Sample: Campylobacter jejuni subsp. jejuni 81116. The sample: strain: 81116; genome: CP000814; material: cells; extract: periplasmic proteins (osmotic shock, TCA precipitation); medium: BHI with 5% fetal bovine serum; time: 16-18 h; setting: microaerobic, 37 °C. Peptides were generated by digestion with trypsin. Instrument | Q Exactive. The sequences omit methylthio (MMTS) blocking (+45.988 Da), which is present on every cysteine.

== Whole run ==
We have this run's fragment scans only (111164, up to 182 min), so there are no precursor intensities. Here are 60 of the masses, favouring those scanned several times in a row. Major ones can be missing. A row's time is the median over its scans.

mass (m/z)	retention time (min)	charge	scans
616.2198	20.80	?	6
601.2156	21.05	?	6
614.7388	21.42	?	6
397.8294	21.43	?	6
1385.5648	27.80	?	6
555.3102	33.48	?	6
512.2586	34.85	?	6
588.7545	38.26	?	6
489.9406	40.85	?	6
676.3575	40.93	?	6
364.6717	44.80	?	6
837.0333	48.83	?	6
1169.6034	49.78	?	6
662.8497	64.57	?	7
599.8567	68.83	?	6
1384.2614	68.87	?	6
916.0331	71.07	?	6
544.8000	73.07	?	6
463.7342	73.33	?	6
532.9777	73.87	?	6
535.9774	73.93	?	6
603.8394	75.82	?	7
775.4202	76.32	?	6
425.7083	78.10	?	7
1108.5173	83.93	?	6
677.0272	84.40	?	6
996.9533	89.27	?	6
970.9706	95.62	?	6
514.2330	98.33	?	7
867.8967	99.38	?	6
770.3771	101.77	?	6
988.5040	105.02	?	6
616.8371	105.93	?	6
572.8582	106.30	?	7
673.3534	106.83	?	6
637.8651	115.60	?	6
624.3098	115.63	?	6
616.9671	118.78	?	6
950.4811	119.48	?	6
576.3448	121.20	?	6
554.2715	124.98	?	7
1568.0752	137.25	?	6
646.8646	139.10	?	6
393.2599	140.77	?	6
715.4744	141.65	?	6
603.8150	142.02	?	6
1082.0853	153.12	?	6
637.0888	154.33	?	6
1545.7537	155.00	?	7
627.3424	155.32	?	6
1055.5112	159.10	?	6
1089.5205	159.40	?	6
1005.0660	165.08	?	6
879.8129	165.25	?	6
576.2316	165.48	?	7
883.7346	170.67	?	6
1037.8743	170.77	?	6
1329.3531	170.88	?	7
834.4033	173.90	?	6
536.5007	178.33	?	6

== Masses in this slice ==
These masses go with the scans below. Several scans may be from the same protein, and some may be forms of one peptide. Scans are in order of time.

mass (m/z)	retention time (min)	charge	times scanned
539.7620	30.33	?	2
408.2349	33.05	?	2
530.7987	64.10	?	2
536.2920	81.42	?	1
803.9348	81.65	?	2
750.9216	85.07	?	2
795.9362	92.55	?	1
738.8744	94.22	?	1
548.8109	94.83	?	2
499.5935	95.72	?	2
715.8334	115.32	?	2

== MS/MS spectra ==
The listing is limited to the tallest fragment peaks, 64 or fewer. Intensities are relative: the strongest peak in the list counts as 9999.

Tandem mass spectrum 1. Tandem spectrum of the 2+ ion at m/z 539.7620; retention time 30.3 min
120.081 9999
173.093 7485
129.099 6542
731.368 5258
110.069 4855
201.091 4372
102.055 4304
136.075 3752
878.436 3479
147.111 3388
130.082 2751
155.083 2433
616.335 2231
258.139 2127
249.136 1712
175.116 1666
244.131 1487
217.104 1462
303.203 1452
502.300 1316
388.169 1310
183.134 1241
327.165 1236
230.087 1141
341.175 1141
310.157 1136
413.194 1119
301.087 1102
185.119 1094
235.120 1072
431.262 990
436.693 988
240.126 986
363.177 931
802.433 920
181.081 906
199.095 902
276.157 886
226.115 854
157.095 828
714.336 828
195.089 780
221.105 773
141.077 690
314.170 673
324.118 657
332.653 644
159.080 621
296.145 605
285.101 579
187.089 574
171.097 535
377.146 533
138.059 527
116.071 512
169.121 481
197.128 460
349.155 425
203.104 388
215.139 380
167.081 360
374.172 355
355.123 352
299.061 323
Rank 1: AEFNDAQGVK
Estimated confidence: 99%
Other contenders: none
Source protein: Isocitrate dehydrogenase [NADP] (BG735_05370, A0A5T0PZR7)
Fragment matches:
120.081 9999 imm(F)
173.093 7485 a2+
129.099 6542 n/a
731.368 5258 y7+
110.069 4855 n/a
201.091 4372 n/a
102.055 4304 imm(E)
136.075 3752 n/a
878.436 3479 y8+
147.111 3388 y1+
130.082 2751 n/a
155.083 2433 n/a
616.335 2231 n/a
258.139 2127 n/a
249.136 1712 n/a
175.116 1666 n/a
244.131 1487 n/a
217.104 1462 n/a
303.203 1452 y3+
502.300 1316 y5+
388.169 1310 n/a
183.134 1241 n/a
327.165 1236 n/a
230.087 1141 n/a
341.175 1141 n/a
310.157 1136 n/a
413.194 1119 n/a
301.087 1102 n/a
185.119 1094 n/a
235.120 1072 n/a
431.262 990 y4+
436.693 988 n/a
240.126 986 n/a
363.177 931 n/a
802.433 920 n/a
181.081 906 n/a
199.095 902 n/a
276.157 886 n/a
226.115 854 n/a
157.095 828 n/a
714.336 828 y7-NH3+
195.089 780 n/a
221.105 773 n/a
141.077 690 n/a
314.170 673 n/a
324.118 657 n/a
332.653 644 n/a
159.080 621 n/a
296.145 605 n/a
285.101 579 n/a
187.089 574 n/a
171.097 535 n/a
377.146 533 int FND
138.059 527 n/a
116.071 512 n/a
169.121 481 n/a
197.128 460 n/a
349.155 425 n/a
203.104 388 n/a
215.139 380 n/a
167.081 360 n/a
374.172 355 n/a
355.123 352 n/a
299.061 323 n/a

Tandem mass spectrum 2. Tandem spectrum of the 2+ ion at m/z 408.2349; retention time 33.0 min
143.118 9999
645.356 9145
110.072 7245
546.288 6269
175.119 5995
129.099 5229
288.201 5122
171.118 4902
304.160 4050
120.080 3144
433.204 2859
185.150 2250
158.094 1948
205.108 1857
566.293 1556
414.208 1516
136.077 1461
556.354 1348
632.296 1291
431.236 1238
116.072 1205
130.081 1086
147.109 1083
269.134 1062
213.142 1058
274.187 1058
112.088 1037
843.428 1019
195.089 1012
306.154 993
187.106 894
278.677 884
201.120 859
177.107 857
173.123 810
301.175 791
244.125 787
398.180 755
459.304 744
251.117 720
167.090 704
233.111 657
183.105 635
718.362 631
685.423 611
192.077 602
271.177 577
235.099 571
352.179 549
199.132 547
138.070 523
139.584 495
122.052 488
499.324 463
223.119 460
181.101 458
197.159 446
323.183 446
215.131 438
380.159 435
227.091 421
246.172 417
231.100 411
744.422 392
Rank 1: AVVLEER
Estimated confidence: 99%
Other contenders: none
Source protein: Insulinase family protein (FKI84_08470, A0A5Y6HL91)
Fragment matches:
143.118 9999 a2+
645.356 9145 y5+
110.072 7245 n/a
546.288 6269 y4+
175.119 5995 y1+
129.099 5229 n/a
288.201 5122 n/a
171.118 4902 n/a
304.160 4050 y2+
120.080 3144 n/a
433.204 2859 y3+
185.150 2250 n/a
158.094 1948 y1-NH3+
205.108 1857 n/a
566.293 1556 n/a
414.208 1516 n/a
136.077 1461 n/a
556.354 1348 n/a
632.296 1291 n/a
431.236 1238 n/a
116.072 1205 n/a
130.081 1086 n/a
147.109 1083 n/a
269.134 1062 n/a
213.142 1058 n/a
274.187 1058 n/a
112.088 1037 imm(R-NH3)
843.428 1019 n/a
195.089 1012 n/a
306.154 993 n/a
187.106 894 n/a
278.677 884 n/a
201.120 859 n/a
177.107 857 n/a
173.123 810 n/a
301.175 791 n/a
244.125 787 n/a
398.180 755 n/a
459.304 744 n/a
251.117 720 n/a
167.090 704 n/a
233.111 657 n/a
183.105 635 n/a
718.362 631 n/a
685.423 611 n/a
192.077 602 n/a
271.177 577 n/a
235.099 571 n/a
352.179 549 n/a
199.132 547 n/a
138.070 523 n/a
139.584 495 n/a
122.052 488 n/a
499.324 463 n/a
223.119 460 n/a
181.101 458 n/a
197.159 446 n/a
323.183 446 y5++
215.131 438 n/a
380.159 435 n/a
227.091 421 n/a
246.172 417 n/a
231.100 411 n/a
744.422 392 y6+

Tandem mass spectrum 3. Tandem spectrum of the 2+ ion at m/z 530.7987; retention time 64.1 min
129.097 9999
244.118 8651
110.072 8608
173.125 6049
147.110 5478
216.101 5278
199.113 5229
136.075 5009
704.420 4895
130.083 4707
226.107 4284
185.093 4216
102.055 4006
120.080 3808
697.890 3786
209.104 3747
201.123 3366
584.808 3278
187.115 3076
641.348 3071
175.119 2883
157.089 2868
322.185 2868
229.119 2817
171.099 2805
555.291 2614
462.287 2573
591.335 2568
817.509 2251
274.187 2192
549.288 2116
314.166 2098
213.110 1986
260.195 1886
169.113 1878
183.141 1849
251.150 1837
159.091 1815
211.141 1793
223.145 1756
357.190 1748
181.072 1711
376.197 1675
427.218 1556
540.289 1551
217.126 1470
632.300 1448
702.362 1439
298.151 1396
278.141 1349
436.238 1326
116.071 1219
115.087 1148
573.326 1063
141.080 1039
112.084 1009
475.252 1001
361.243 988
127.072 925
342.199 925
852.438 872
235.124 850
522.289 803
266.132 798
Rank 1: NEILETTIK
Estimated confidence: 95%
Other contenders: none
Source protein: Uncharacterized protein (E7R33_05375, A0A5T1D2I0)
Fragment matches:
129.097 9999 n/a
244.118 8651 n/a
110.072 8608 n/a
173.125 6049 n/a
147.110 5478 y1+
216.101 5278 a2+
199.113 5229 n/a
136.075 5009 n/a
704.420 4895 y6+
130.083 4707 n/a
226.107 4284 n/a
185.093 4216 n/a
102.055 4006 imm(E)
120.080 3808 n/a
697.890 3786 n/a
209.104 3747 n/a
201.123 3366 n/a
584.808 3278 n/a
187.115 3076 n/a
641.348 3071 n/a
175.119 2883 n/a
157.089 2868 n/a
322.185 2868 n/a
229.119 2817 n/a
171.099 2805 n/a
555.291 2614 n/a
462.287 2573 y4+
591.335 2568 y5+
817.509 2251 y7+
274.187 2192 n/a
549.288 2116 n/a
314.166 2098 n/a
213.110 1986 n/a
260.195 1886 y2+
169.113 1878 n/a
183.141 1849 n/a
251.150 1837 n/a
159.091 1815 n/a
211.141 1793 n/a
223.145 1756 n/a
357.190 1748 n/a
181.072 1711 n/a
376.197 1675 n/a
427.218 1556 n/a
540.289 1551 n/a
217.126 1470 n/a
632.300 1448 n/a
702.362 1439 n/a
298.151 1396 n/a
278.141 1349 n/a
436.238 1326 n/a
116.071 1219 n/a
115.087 1148 n/a
573.326 1063 y5-H2O+
141.080 1039 n/a
112.084 1009 n/a
475.252 1001 n/a
361.243 988 y3+
127.072 925 n/a
342.199 925 n/a
852.438 872 n/a
235.124 850 n/a
522.289 803 precursor-NH3++
266.132 798 n/a

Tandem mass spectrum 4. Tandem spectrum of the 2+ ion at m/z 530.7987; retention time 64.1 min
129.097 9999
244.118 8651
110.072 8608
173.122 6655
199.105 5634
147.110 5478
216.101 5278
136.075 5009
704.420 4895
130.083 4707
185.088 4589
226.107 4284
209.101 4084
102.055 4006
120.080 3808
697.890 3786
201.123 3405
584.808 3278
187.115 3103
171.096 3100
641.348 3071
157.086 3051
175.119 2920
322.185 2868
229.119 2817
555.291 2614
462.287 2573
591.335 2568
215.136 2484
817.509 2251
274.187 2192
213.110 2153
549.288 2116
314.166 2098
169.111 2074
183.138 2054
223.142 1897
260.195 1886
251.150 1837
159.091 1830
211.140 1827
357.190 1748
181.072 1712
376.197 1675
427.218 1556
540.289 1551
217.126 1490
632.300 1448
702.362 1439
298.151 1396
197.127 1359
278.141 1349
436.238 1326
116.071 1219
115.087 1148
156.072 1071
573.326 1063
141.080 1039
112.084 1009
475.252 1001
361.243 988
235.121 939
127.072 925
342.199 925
Same precursor as scan 3 and at about the same time. Shared peaks include scan 3's y1+, y2+, y3+, y4+, y5+, y6+ and y7+.
Rank 1: NEILETTIK
Estimated confidence: 90%
Other contenders: none
Source protein: Uncharacterized protein (E7R33_05375, A0A5T1D2I0)
Fragment matches:
129.097 9999 n/a
244.118 8651 n/a
110.072 8608 n/a
173.122 6655 n/a
199.105 5634 n/a
147.110 5478 y1+
216.101 5278 a2+
136.075 5009 n/a
704.420 4895 y6+
130.083 4707 n/a
185.088 4589 n/a
226.107 4284 n/a
209.101 4084 n/a
102.055 4006 imm(E)
120.080 3808 n/a
697.890 3786 n/a
201.123 3405 n/a
584.808 3278 n/a
187.115 3103 n/a
171.096 3100 n/a
641.348 3071 n/a
157.086 3051 n/a
175.119 2920 n/a
322.185 2868 n/a
229.119 2817 n/a
555.291 2614 n/a
462.287 2573 y4+
591.335 2568 y5+
215.136 2484 n/a
817.509 2251 y7+
274.187 2192 n/a
213.110 2153 n/a
549.288 2116 n/a
314.166 2098 n/a
169.111 2074 n/a
183.138 2054 n/a
223.142 1897 n/a
260.195 1886 y2+
251.150 1837 n/a
159.091 1830 n/a
211.140 1827 n/a
357.190 1748 n/a
181.072 1712 n/a
376.197 1675 n/a
427.218 1556 n/a
540.289 1551 n/a
217.126 1490 n/a
632.300 1448 n/a
702.362 1439 n/a
298.151 1396 n/a
197.127 1359 n/a
278.141 1349 n/a
436.238 1326 n/a
116.071 1219 n/a
115.087 1148 n/a
156.072 1071 n/a
573.326 1063 y5-H2O+
141.080 1039 n/a
112.084 1009 n/a
475.252 1001 n/a
361.243 988 y3+
235.121 939 n/a
127.072 925 n/a
342.199 925 n/a

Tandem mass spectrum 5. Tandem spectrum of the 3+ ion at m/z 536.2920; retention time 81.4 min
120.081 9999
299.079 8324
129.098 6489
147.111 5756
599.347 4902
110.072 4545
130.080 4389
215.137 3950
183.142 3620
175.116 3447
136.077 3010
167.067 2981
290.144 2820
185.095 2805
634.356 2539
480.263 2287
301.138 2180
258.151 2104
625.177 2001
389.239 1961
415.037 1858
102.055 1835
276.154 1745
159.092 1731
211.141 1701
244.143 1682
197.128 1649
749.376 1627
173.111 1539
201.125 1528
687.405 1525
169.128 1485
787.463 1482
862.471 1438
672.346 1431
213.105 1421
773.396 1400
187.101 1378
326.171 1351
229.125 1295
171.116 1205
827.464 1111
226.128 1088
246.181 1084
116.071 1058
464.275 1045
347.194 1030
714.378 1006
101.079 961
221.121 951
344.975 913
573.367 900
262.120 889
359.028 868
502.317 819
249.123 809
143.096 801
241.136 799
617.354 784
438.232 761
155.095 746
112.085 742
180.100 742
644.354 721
Rank 1: IM(ox)RPSATFNAILEK
Estimated confidence: 50%
Other contenders: IM(ox)RPSATFNAIIEK (confidence 50%)
These differ only by I and L, which have the same mass.
Source protein: Isocitrate dehydrogenase [NADP] (BG735_05370, A0A5T0PZR7)
Fragment matches for the leading candidate:
120.081 9999 imm(F)
299.079 8324 n/a
129.098 6489 n/a
147.111 5756 y1+
599.347 4902 n/a
110.072 4545 n/a
130.080 4389 n/a
215.137 3950 n/a
183.142 3620 n/a
175.116 3447 n/a
136.077 3010 n/a
167.067 2981 n/a
290.144 2820 n/a
185.095 2805 n/a
634.356 2539 n/a
480.263 2287 n/a
301.138 2180 n/a
258.151 2104 n/a
625.177 2001 n/a
389.239 1961 y3+
415.037 1858 n/a
102.055 1835 imm(E)
276.154 1745 y2+
159.092 1731 n/a
211.141 1701 n/a
244.143 1682 n/a
197.128 1649 b2-CH4SO+
749.376 1627 n/a
173.111 1539 n/a
201.125 1528 n/a
687.405 1525 y6+
169.128 1485 n/a
787.463 1482 n/a
862.471 1438 n/a
672.346 1431 b6+
213.105 1421 n/a
773.396 1400 b7+
187.101 1378 n/a
326.171 1351 n/a
229.125 1295 n/a
171.116 1205 n/a
827.464 1111 n/a
226.128 1088 n/a
246.181 1084 n/a
116.071 1058 n/a
464.275 1045 n/a
347.194 1030 n/a
714.378 1006 n/a
101.079 961 n/a
221.121 951 n/a
344.975 913 n/a
573.367 900 y5+
262.120 889 n/a
359.028 868 n/a
502.317 819 y4+
249.123 809 n/a
143.096 801 n/a
241.136 799 n/a
617.354 784 n/a
438.232 761 n/a
155.095 746 n/a
112.085 742 n/a
180.100 742 n/a
644.354 721 a6+

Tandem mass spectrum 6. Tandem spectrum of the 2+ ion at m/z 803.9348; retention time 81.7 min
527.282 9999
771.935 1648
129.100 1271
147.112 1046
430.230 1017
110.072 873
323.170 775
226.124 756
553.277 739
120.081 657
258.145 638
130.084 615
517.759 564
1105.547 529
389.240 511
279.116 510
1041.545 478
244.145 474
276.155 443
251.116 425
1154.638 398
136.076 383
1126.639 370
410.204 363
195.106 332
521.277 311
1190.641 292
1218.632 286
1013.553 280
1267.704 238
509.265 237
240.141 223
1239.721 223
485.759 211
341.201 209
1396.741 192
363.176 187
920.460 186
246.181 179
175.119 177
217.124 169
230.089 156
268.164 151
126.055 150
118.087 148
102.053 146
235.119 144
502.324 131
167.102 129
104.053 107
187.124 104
Rank 1: IM(ox)RPSATFNAILEK
Estimated confidence: 50%
Other contenders: IM(ox)RPSATFNAIIEK (confidence 50%)
These differ only by I and L, which have the same mass.
Source protein: Isocitrate dehydrogenase [NADP] (BG735_05370, A0A5T0PZR7)
Fragment matches for the leading candidate:
527.282 9999 n/a
771.935 1648 precursor-CH4SO++
129.100 1271 n/a
147.112 1046 y1+
430.230 1017 n/a
110.072 873 n/a
323.170 775 n/a
226.124 756 n/a
553.277 739 b10++
120.081 657 imm(F)
258.145 638 y2-H2O+
130.084 615 y1-NH3+
517.759 564 b9++
1105.547 529 b10+
389.240 511 y3+
279.116 510 n/a
1041.545 478 b10-CH4SO+
244.145 474 n/a
276.155 443 y2+
251.116 425 n/a
1154.638 398 b11-CH4SO+
136.076 383 n/a
1126.639 370 n/a
410.204 363 n/a
195.106 332 n/a
521.277 311 n/a
1190.641 292 y11+
1218.632 286 b11+
1013.553 280 n/a
1267.704 238 n/a
509.265 237 n/a
240.141 223 n/a
1239.721 223 n/a
485.759 211 n/a
341.201 209 n/a
1396.741 192 n/a
363.176 187 n/a
920.460 186 b8+
246.181 179 n/a
175.119 177 n/a
217.124 169 n/a
230.089 156 n/a
268.164 151 n/a
126.055 150 n/a
118.087 148 n/a
102.053 146 n/a
235.119 144 n/a
502.324 131 y4+
167.102 129 n/a
104.053 107 imm(M)
187.124 104 n/a

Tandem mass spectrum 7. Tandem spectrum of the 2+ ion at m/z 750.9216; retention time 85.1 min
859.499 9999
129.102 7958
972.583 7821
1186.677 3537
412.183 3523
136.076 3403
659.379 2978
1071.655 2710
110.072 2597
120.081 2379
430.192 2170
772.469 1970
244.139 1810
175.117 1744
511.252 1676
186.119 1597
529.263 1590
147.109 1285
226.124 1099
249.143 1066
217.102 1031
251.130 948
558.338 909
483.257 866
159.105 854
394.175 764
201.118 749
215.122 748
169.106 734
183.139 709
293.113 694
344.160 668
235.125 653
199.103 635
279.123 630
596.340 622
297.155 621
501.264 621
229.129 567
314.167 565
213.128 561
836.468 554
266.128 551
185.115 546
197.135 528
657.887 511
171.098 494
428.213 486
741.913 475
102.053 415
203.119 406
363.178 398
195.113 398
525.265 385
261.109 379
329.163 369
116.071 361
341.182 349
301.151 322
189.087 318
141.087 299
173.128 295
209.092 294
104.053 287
Rank 1: EGKDVISITGNVLR
Estimated confidence: 99%
Other contenders: none
Source protein: Isocitrate dehydrogenase [NADP] (BG735_05370, A0A5T0PZR7)
Fragment matches:
859.499 9999 y8+
129.102 7958 n/a
972.583 7821 y9+
1186.677 3537 y11+
412.183 3523 b4-H2O+
136.076 3403 n/a
659.379 2978 y6+
1071.655 2710 y10+
110.072 2597 n/a
120.081 2379 n/a
430.192 2170 b4+
772.469 1970 y7+
244.139 1810 n/a
175.117 1744 y1+
511.252 1676 b5-H2O+
186.119 1597 n/a
529.263 1590 b5+
147.109 1285 n/a
226.124 1099 n/a
249.143 1066 n/a
217.102 1031 n/a
251.130 948 n/a
558.338 909 y5+
483.257 866 n/a
159.105 854 n/a
394.175 764 n/a
201.118 749 n/a
215.122 748 n/a
169.106 734 n/a
183.139 709 n/a
293.113 694 n/a
344.160 668 n/a
235.125 653 n/a
199.103 635 n/a
279.123 630 n/a
596.340 622 n/a
297.155 621 b3-H2O+
501.264 621 a5+
229.129 567 n/a
314.167 565 n/a
213.128 561 n/a
836.468 554 n/a
266.128 551 n/a
185.115 546 n/a
197.135 528 n/a
657.887 511 y12++
171.098 494 n/a
428.213 486 n/a
741.913 475 precursor-H2O++
102.053 415 n/a
203.119 406 n/a
363.178 398 n/a
195.113 398 n/a
525.265 385 n/a
261.109 379 n/a
329.163 369 n/a
116.071 361 n/a
341.182 349 n/a
301.151 322 int GKD
189.087 318 n/a
141.087 299 n/a
173.128 295 n/a
209.092 294 n/a
104.053 287 n/a

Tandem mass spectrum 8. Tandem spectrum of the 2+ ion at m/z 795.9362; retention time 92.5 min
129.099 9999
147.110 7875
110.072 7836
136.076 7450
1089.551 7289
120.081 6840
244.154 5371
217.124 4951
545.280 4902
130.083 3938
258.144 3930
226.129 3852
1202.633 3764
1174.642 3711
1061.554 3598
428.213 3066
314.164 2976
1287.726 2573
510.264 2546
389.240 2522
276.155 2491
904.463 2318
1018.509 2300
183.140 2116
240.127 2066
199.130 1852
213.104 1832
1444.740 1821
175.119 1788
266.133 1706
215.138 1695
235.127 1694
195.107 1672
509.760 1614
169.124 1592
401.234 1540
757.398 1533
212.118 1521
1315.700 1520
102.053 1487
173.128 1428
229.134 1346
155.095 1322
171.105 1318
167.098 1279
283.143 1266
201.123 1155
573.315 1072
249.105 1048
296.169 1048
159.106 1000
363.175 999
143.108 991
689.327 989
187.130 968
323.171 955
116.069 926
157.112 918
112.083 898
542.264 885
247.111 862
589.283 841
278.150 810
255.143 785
Rank 1: IMRPSATFNAILEK
Estimated confidence: 50%
Other contenders: IMRPSATFNAIIEK (confidence 50%)
These differ only by I and L, which have the same mass.
Source protein: Isocitrate dehydrogenase [NADP] (BG735_05370, A0A5T0PZR7)
Fragment matches for the leading candidate:
129.099 9999 n/a
147.110 7875 y1+
110.072 7836 n/a
136.076 7450 n/a
1089.551 7289 b10+
120.081 6840 imm(F)
244.154 5371 n/a
217.124 4951 n/a
545.280 4902 b10++
130.083 3938 n/a
258.144 3930 y2-H2O+
226.129 3852 n/a
1202.633 3764 b11+
1174.642 3711 a11+
1061.554 3598 a10+
428.213 3066 n/a
314.164 2976 n/a
1287.726 2573 a12+
510.264 2546 n/a
389.240 2522 y3+
276.155 2491 y2+
904.463 2318 b8+
1018.509 2300 b9+
183.140 2116 n/a
240.127 2066 n/a
199.130 1852 n/a
213.104 1832 n/a
1444.740 1821 b13+
175.119 1788 n/a
266.133 1706 n/a
215.138 1695 n/a
235.127 1694 n/a
195.107 1672 n/a
509.760 1614 b9++
169.124 1592 n/a
401.234 1540 b3+
757.398 1533 b7+
212.118 1521 n/a
1315.700 1520 b12+
102.053 1487 n/a
173.128 1428 n/a
229.134 1346 n/a
155.095 1322 n/a
171.105 1318 n/a
167.098 1279 n/a
283.143 1266 n/a
201.123 1155 n/a
573.315 1072 n/a
249.105 1048 n/a
296.169 1048 n/a
159.106 1000 n/a
363.175 999 n/a
143.108 991 n/a
689.327 989 n/a
187.130 968 n/a
323.171 955 n/a
116.069 926 n/a
157.112 918 n/a
112.083 898 n/a
542.264 885 n/a
247.111 862 n/a
589.283 841 n/a
278.150 810 n/a
255.143 785 n/a

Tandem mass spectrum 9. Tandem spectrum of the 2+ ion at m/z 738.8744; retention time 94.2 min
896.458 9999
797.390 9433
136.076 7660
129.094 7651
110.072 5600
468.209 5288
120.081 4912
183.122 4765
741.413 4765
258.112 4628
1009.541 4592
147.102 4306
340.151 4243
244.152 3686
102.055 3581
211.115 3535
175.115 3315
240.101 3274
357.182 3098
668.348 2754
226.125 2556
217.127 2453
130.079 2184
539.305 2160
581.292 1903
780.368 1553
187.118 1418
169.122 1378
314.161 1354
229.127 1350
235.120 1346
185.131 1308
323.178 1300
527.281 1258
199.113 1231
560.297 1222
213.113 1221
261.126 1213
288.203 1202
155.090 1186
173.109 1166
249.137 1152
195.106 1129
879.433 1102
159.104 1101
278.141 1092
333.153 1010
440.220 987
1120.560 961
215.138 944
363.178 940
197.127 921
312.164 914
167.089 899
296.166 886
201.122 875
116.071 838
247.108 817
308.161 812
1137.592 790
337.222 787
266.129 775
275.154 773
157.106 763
Rank 1: (pyro)-QVEQLVEENHLR
Estimated confidence: 99%
Other contenders: none
Source protein: Isocitrate dehydrogenase [NADP] (BG735_05370, A0A5T0PZR7)
Fragment matches:
896.458 9999 y7+
797.390 9433 y6+
136.076 7660 n/a
129.094 7651 n/a
110.072 5600 imm(H)
468.209 5288 b4+
120.081 4912 n/a
183.122 4765 n/a
741.413 4765 n/a
258.112 4628 n/a
1009.541 4592 y8+
147.102 4306 n/a
340.151 4243 b3+
244.152 3686 n/a
102.055 3581 imm(E)
211.115 3535 n/a
175.115 3315 n/a
240.101 3274 n/a
357.182 3098 n/a
668.348 2754 y5+
226.125 2556 n/a
217.127 2453 n/a
130.079 2184 n/a
539.305 2160 y4+
581.292 1903 b5+
780.368 1553 y6-NH3+
187.118 1418 n/a
169.122 1378 n/a
314.161 1354 n/a
229.127 1350 n/a
235.120 1346 n/a
185.131 1308 n/a
323.178 1300 n/a
527.281 1258 n/a
199.113 1231 n/a
560.297 1222 y9-H2O++
213.113 1221 n/a
261.126 1213 n/a
288.203 1202 y2+
155.090 1186 n/a
173.109 1166 n/a
249.137 1152 n/a
195.106 1129 n/a
879.433 1102 y7-NH3+
159.104 1101 n/a
278.141 1092 n/a
333.153 1010 n/a
440.220 987 y7-NH3++
1120.560 961 n/a
215.138 944 n/a
363.178 940 n/a
197.127 921 n/a
312.164 914 n/a
167.089 899 n/a
296.166 886 n/a
201.122 875 n/a
116.071 838 n/a
247.108 817 n/a
308.161 812 n/a
1137.592 790 y9+
337.222 787 n/a
266.129 775 n/a
275.154 773 n/a
157.106 763 n/a

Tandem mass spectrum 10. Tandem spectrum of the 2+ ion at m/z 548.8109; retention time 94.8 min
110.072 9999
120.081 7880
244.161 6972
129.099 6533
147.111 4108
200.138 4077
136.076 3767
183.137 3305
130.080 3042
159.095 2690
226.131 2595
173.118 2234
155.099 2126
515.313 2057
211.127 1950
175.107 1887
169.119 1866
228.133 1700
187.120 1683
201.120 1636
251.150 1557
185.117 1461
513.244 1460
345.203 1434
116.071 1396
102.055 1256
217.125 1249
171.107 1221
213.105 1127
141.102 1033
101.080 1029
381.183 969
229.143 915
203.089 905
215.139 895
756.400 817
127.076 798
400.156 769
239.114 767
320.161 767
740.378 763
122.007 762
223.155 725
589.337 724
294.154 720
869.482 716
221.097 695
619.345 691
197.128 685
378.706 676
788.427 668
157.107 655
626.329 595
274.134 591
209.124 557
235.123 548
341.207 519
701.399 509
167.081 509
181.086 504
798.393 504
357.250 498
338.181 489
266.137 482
Rank 1: NILHFDLPK
Estimated confidence: 99%
Other contenders: none
Source protein: Uncharacterized protein (E7R33_05375, A0A5T1D2I0)
Fragment matches:
110.072 9999 imm(H)
120.081 7880 imm(F)
244.161 6972 y2+
129.099 6533 n/a
147.111 4108 y1+
200.138 4077 a2+
136.076 3767 n/a
183.137 3305 n/a
130.080 3042 n/a
159.095 2690 n/a
226.131 2595 n/a
173.118 2234 n/a
155.099 2126 n/a
515.313 2057 n/a
211.127 1950 n/a
175.107 1887 n/a
169.119 1866 n/a
228.133 1700 b2+
187.120 1683 n/a
201.120 1636 n/a
251.150 1557 n/a
185.117 1461 n/a
513.244 1460 int LHFD
345.203 1434 n/a
116.071 1396 n/a
102.055 1256 n/a
217.125 1249 n/a
171.107 1221 n/a
213.105 1127 n/a
141.102 1033 n/a
101.080 1029 n/a
381.183 969 n/a
229.143 915 n/a
203.089 905 n/a
215.139 895 n/a
756.400 817 y6+
127.076 798 n/a
400.156 769 n/a
239.114 767 n/a
320.161 767 n/a
740.378 763 b6+
122.007 762 n/a
223.155 725 n/a
589.337 724 n/a
294.154 720 n/a
869.482 716 y7+
221.097 695 n/a
619.345 691 y5+
197.128 685 n/a
378.706 676 y6++
788.427 668 n/a
157.107 655 n/a
626.329 595 n/a
274.134 591 n/a
209.124 557 n/a
235.123 548 n/a
341.207 519 n/a
701.399 509 n/a
167.081 509 n/a
181.086 504 n/a
798.393 504 n/a
357.250 498 y3+
338.181 489 n/a
266.137 482 n/a

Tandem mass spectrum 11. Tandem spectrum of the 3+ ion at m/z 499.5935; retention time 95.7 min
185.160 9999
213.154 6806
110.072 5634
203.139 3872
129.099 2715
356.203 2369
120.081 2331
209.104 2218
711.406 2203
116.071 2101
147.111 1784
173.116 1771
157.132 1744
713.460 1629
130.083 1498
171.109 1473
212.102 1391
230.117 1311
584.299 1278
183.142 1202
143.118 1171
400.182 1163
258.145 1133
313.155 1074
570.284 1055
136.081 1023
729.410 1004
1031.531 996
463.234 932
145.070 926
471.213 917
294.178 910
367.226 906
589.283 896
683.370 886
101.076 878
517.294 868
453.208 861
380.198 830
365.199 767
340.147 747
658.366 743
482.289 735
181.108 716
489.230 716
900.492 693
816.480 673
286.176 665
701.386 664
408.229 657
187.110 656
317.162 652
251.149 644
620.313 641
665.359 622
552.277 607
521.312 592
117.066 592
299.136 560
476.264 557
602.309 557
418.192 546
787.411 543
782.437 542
Rank 1: SGIAHMLEHLNFK
Estimated confidence: 99%
Other contenders: none
Source protein: Insulinase family protein (FKI84_08470, A0A5Y6HL91)
Fragment matches:
185.160 9999 n/a
213.154 6806 n/a
110.072 5634 imm(H)
203.139 3872 n/a
129.099 2715 n/a
356.203 2369 n/a
120.081 2331 imm(F)
209.104 2218 n/a
711.406 2203 n/a
116.071 2101 n/a
147.111 1784 y1+
173.116 1771 n/a
157.132 1744 n/a
713.460 1629 n/a
130.083 1498 n/a
171.109 1473 n/a
212.102 1391 n/a
230.117 1311 n/a
584.299 1278 n/a
183.142 1202 n/a
143.118 1171 n/a
400.182 1163 n/a
258.145 1133 b3+
313.155 1074 n/a
570.284 1055 n/a
136.081 1023 n/a
729.410 1004 n/a
1031.531 996 y8+
463.234 932 n/a
145.070 926 n/a
471.213 917 n/a
294.178 910 y2+
367.226 906 n/a
589.283 896 n/a
683.370 886 n/a
101.076 878 n/a
517.294 868 n/a
453.208 861 n/a
380.198 830 n/a
365.199 767 n/a
340.147 747 n/a
658.366 743 y5+
482.289 735 n/a
181.108 716 n/a
489.230 716 n/a
900.492 693 y7+
816.480 673 n/a
286.176 665 n/a
701.386 664 n/a
408.229 657 y3+
187.110 656 n/a
317.162 652 n/a
251.149 644 n/a
620.313 641 y10++
665.359 622 n/a
552.277 607 n/a
521.312 592 y4+
117.066 592 a2+
299.136 560 n/a
476.264 557 n/a
602.309 557 b11++
418.192 546 n/a
787.411 543 y6+
782.437 542 n/a

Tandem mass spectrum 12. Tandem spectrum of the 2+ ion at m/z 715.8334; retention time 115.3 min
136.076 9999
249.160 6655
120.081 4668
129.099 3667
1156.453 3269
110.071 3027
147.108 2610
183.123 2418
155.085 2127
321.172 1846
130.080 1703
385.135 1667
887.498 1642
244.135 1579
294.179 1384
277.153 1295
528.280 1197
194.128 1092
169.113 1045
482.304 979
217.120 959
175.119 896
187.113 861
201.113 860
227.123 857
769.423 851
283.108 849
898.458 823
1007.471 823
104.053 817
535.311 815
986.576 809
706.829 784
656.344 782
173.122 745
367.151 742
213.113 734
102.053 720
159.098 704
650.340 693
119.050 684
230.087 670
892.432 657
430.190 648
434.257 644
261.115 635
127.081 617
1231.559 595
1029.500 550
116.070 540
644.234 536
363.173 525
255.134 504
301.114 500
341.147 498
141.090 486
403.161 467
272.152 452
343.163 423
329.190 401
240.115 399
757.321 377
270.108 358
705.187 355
Rank 1: QASDMELQSFFK
Estimated confidence: 99%
Other contenders: none
Source protein: Isocitrate dehydrogenase [NADP] (BG735_05370, A0A5T0PZR7)
Fragment matches:
136.076 9999 n/a
249.160 6655 n/a
120.081 4668 imm(F)
129.099 3667 n/a
1156.453 3269 n/a
110.071 3027 n/a
147.108 2610 n/a
183.123 2418 n/a
155.085 2127 n/a
321.172 1846 n/a
130.080 1703 n/a
385.135 1667 b4-NH3+
887.498 1642 n/a
244.135 1579 n/a
294.179 1384 y2+
277.153 1295 y2-NH3+
528.280 1197 y4+
194.128 1092 n/a
169.113 1045 n/a
482.304 979 n/a
217.120 959 n/a
175.119 896 n/a
187.113 861 n/a
201.113 860 n/a
227.123 857 n/a
769.423 851 y6+
283.108 849 n/a
898.458 823 y7+
1007.471 823 n/a
104.053 817 imm(M)
535.311 815 n/a
986.576 809 n/a
706.829 784 precursor-H2O++
656.344 782 y5+
173.122 745 n/a
367.151 742 n/a
213.113 734 n/a
102.053 720 imm(E)
159.098 704 n/a
650.340 693 n/a
119.050 684 n/a
230.087 670 n/a
892.432 657 n/a
430.190 648 n/a
434.257 644 n/a
261.115 635 n/a
127.081 617 n/a
1231.559 595 y10+
1029.500 550 y8+
116.070 540 n/a
644.234 536 b6-H2O+
363.173 525 n/a
255.134 504 n/a
301.114 500 n/a
341.147 498 n/a
141.090 486 n/a
403.161 467 n/a
272.152 452 n/a
343.163 423 n/a
329.190 401 n/a
240.115 399 n/a
757.321 377 b7-H2O+
270.108 358 b3-NH3+
705.187 355 n/a

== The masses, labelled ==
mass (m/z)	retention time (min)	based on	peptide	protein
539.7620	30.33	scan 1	AEFNDAQGVK	Isocitrate dehydrogenase [NADP] (A0A5T0PZR7)
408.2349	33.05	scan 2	AVVLEER	Insulinase family protein (A0A5Y6HL91)
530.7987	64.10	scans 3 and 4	NEILETTIK	Uncharacterized protein (A0A5T1D2I0)
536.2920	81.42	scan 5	IM(ox)RPSATFNAILEK (I or L uncertain)	Isocitrate dehydrogenase [NADP] (A0A5T0PZR7)
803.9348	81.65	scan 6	IM(ox)RPSATFNAILEK (I or L uncertain)	Isocitrate dehydrogenase [NADP] (A0A5T0PZR7)
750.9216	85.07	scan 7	EGKDVISITGNVLR	Isocitrate dehydrogenase [NADP] (A0A5T0PZR7)
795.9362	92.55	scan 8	IMRPSATFNAILEK (I or L uncertain)	Isocitrate dehydrogenase [NADP] (A0A5T0PZR7)
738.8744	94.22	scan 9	(pyro)-QVEQLVEENHLR	Isocitrate dehydrogenase [NADP] (A0A5T0PZR7)
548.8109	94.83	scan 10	NILHFDLPK	Uncharacterized protein (A0A5T1D2I0)
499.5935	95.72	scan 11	SGIAHMLEHLNFK	Insulinase family protein (A0A5Y6HL91)
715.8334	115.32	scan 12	QASDMELQSFFK	Isocitrate dehydrogenase [NADP] (A0A5T0PZR7)

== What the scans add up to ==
- Scans 1, 5, 6, 7, 8, 9 and 12: 5 peptides of Isocitrate dehydrogenase [NADP] (BG735_05370, A0A5T0PZR7). These scans cover residues 525-538, 580-591, 665-676, 691-700 and 717-730 of its 734 residues.
- Scans 2 and 11: 2 peptides of Insulinase family protein (FKI84_08470, A0A5Y6HL91). These scans cover residues 45-57 and 124-130 of its 416 residues.
- Scans 3, 4 and 10: 2 peptides of Uncharacterized protein (E7R33_05375, A0A5T1D2I0). These scans cover residues 184-192 and 207-215 of its 357 residues.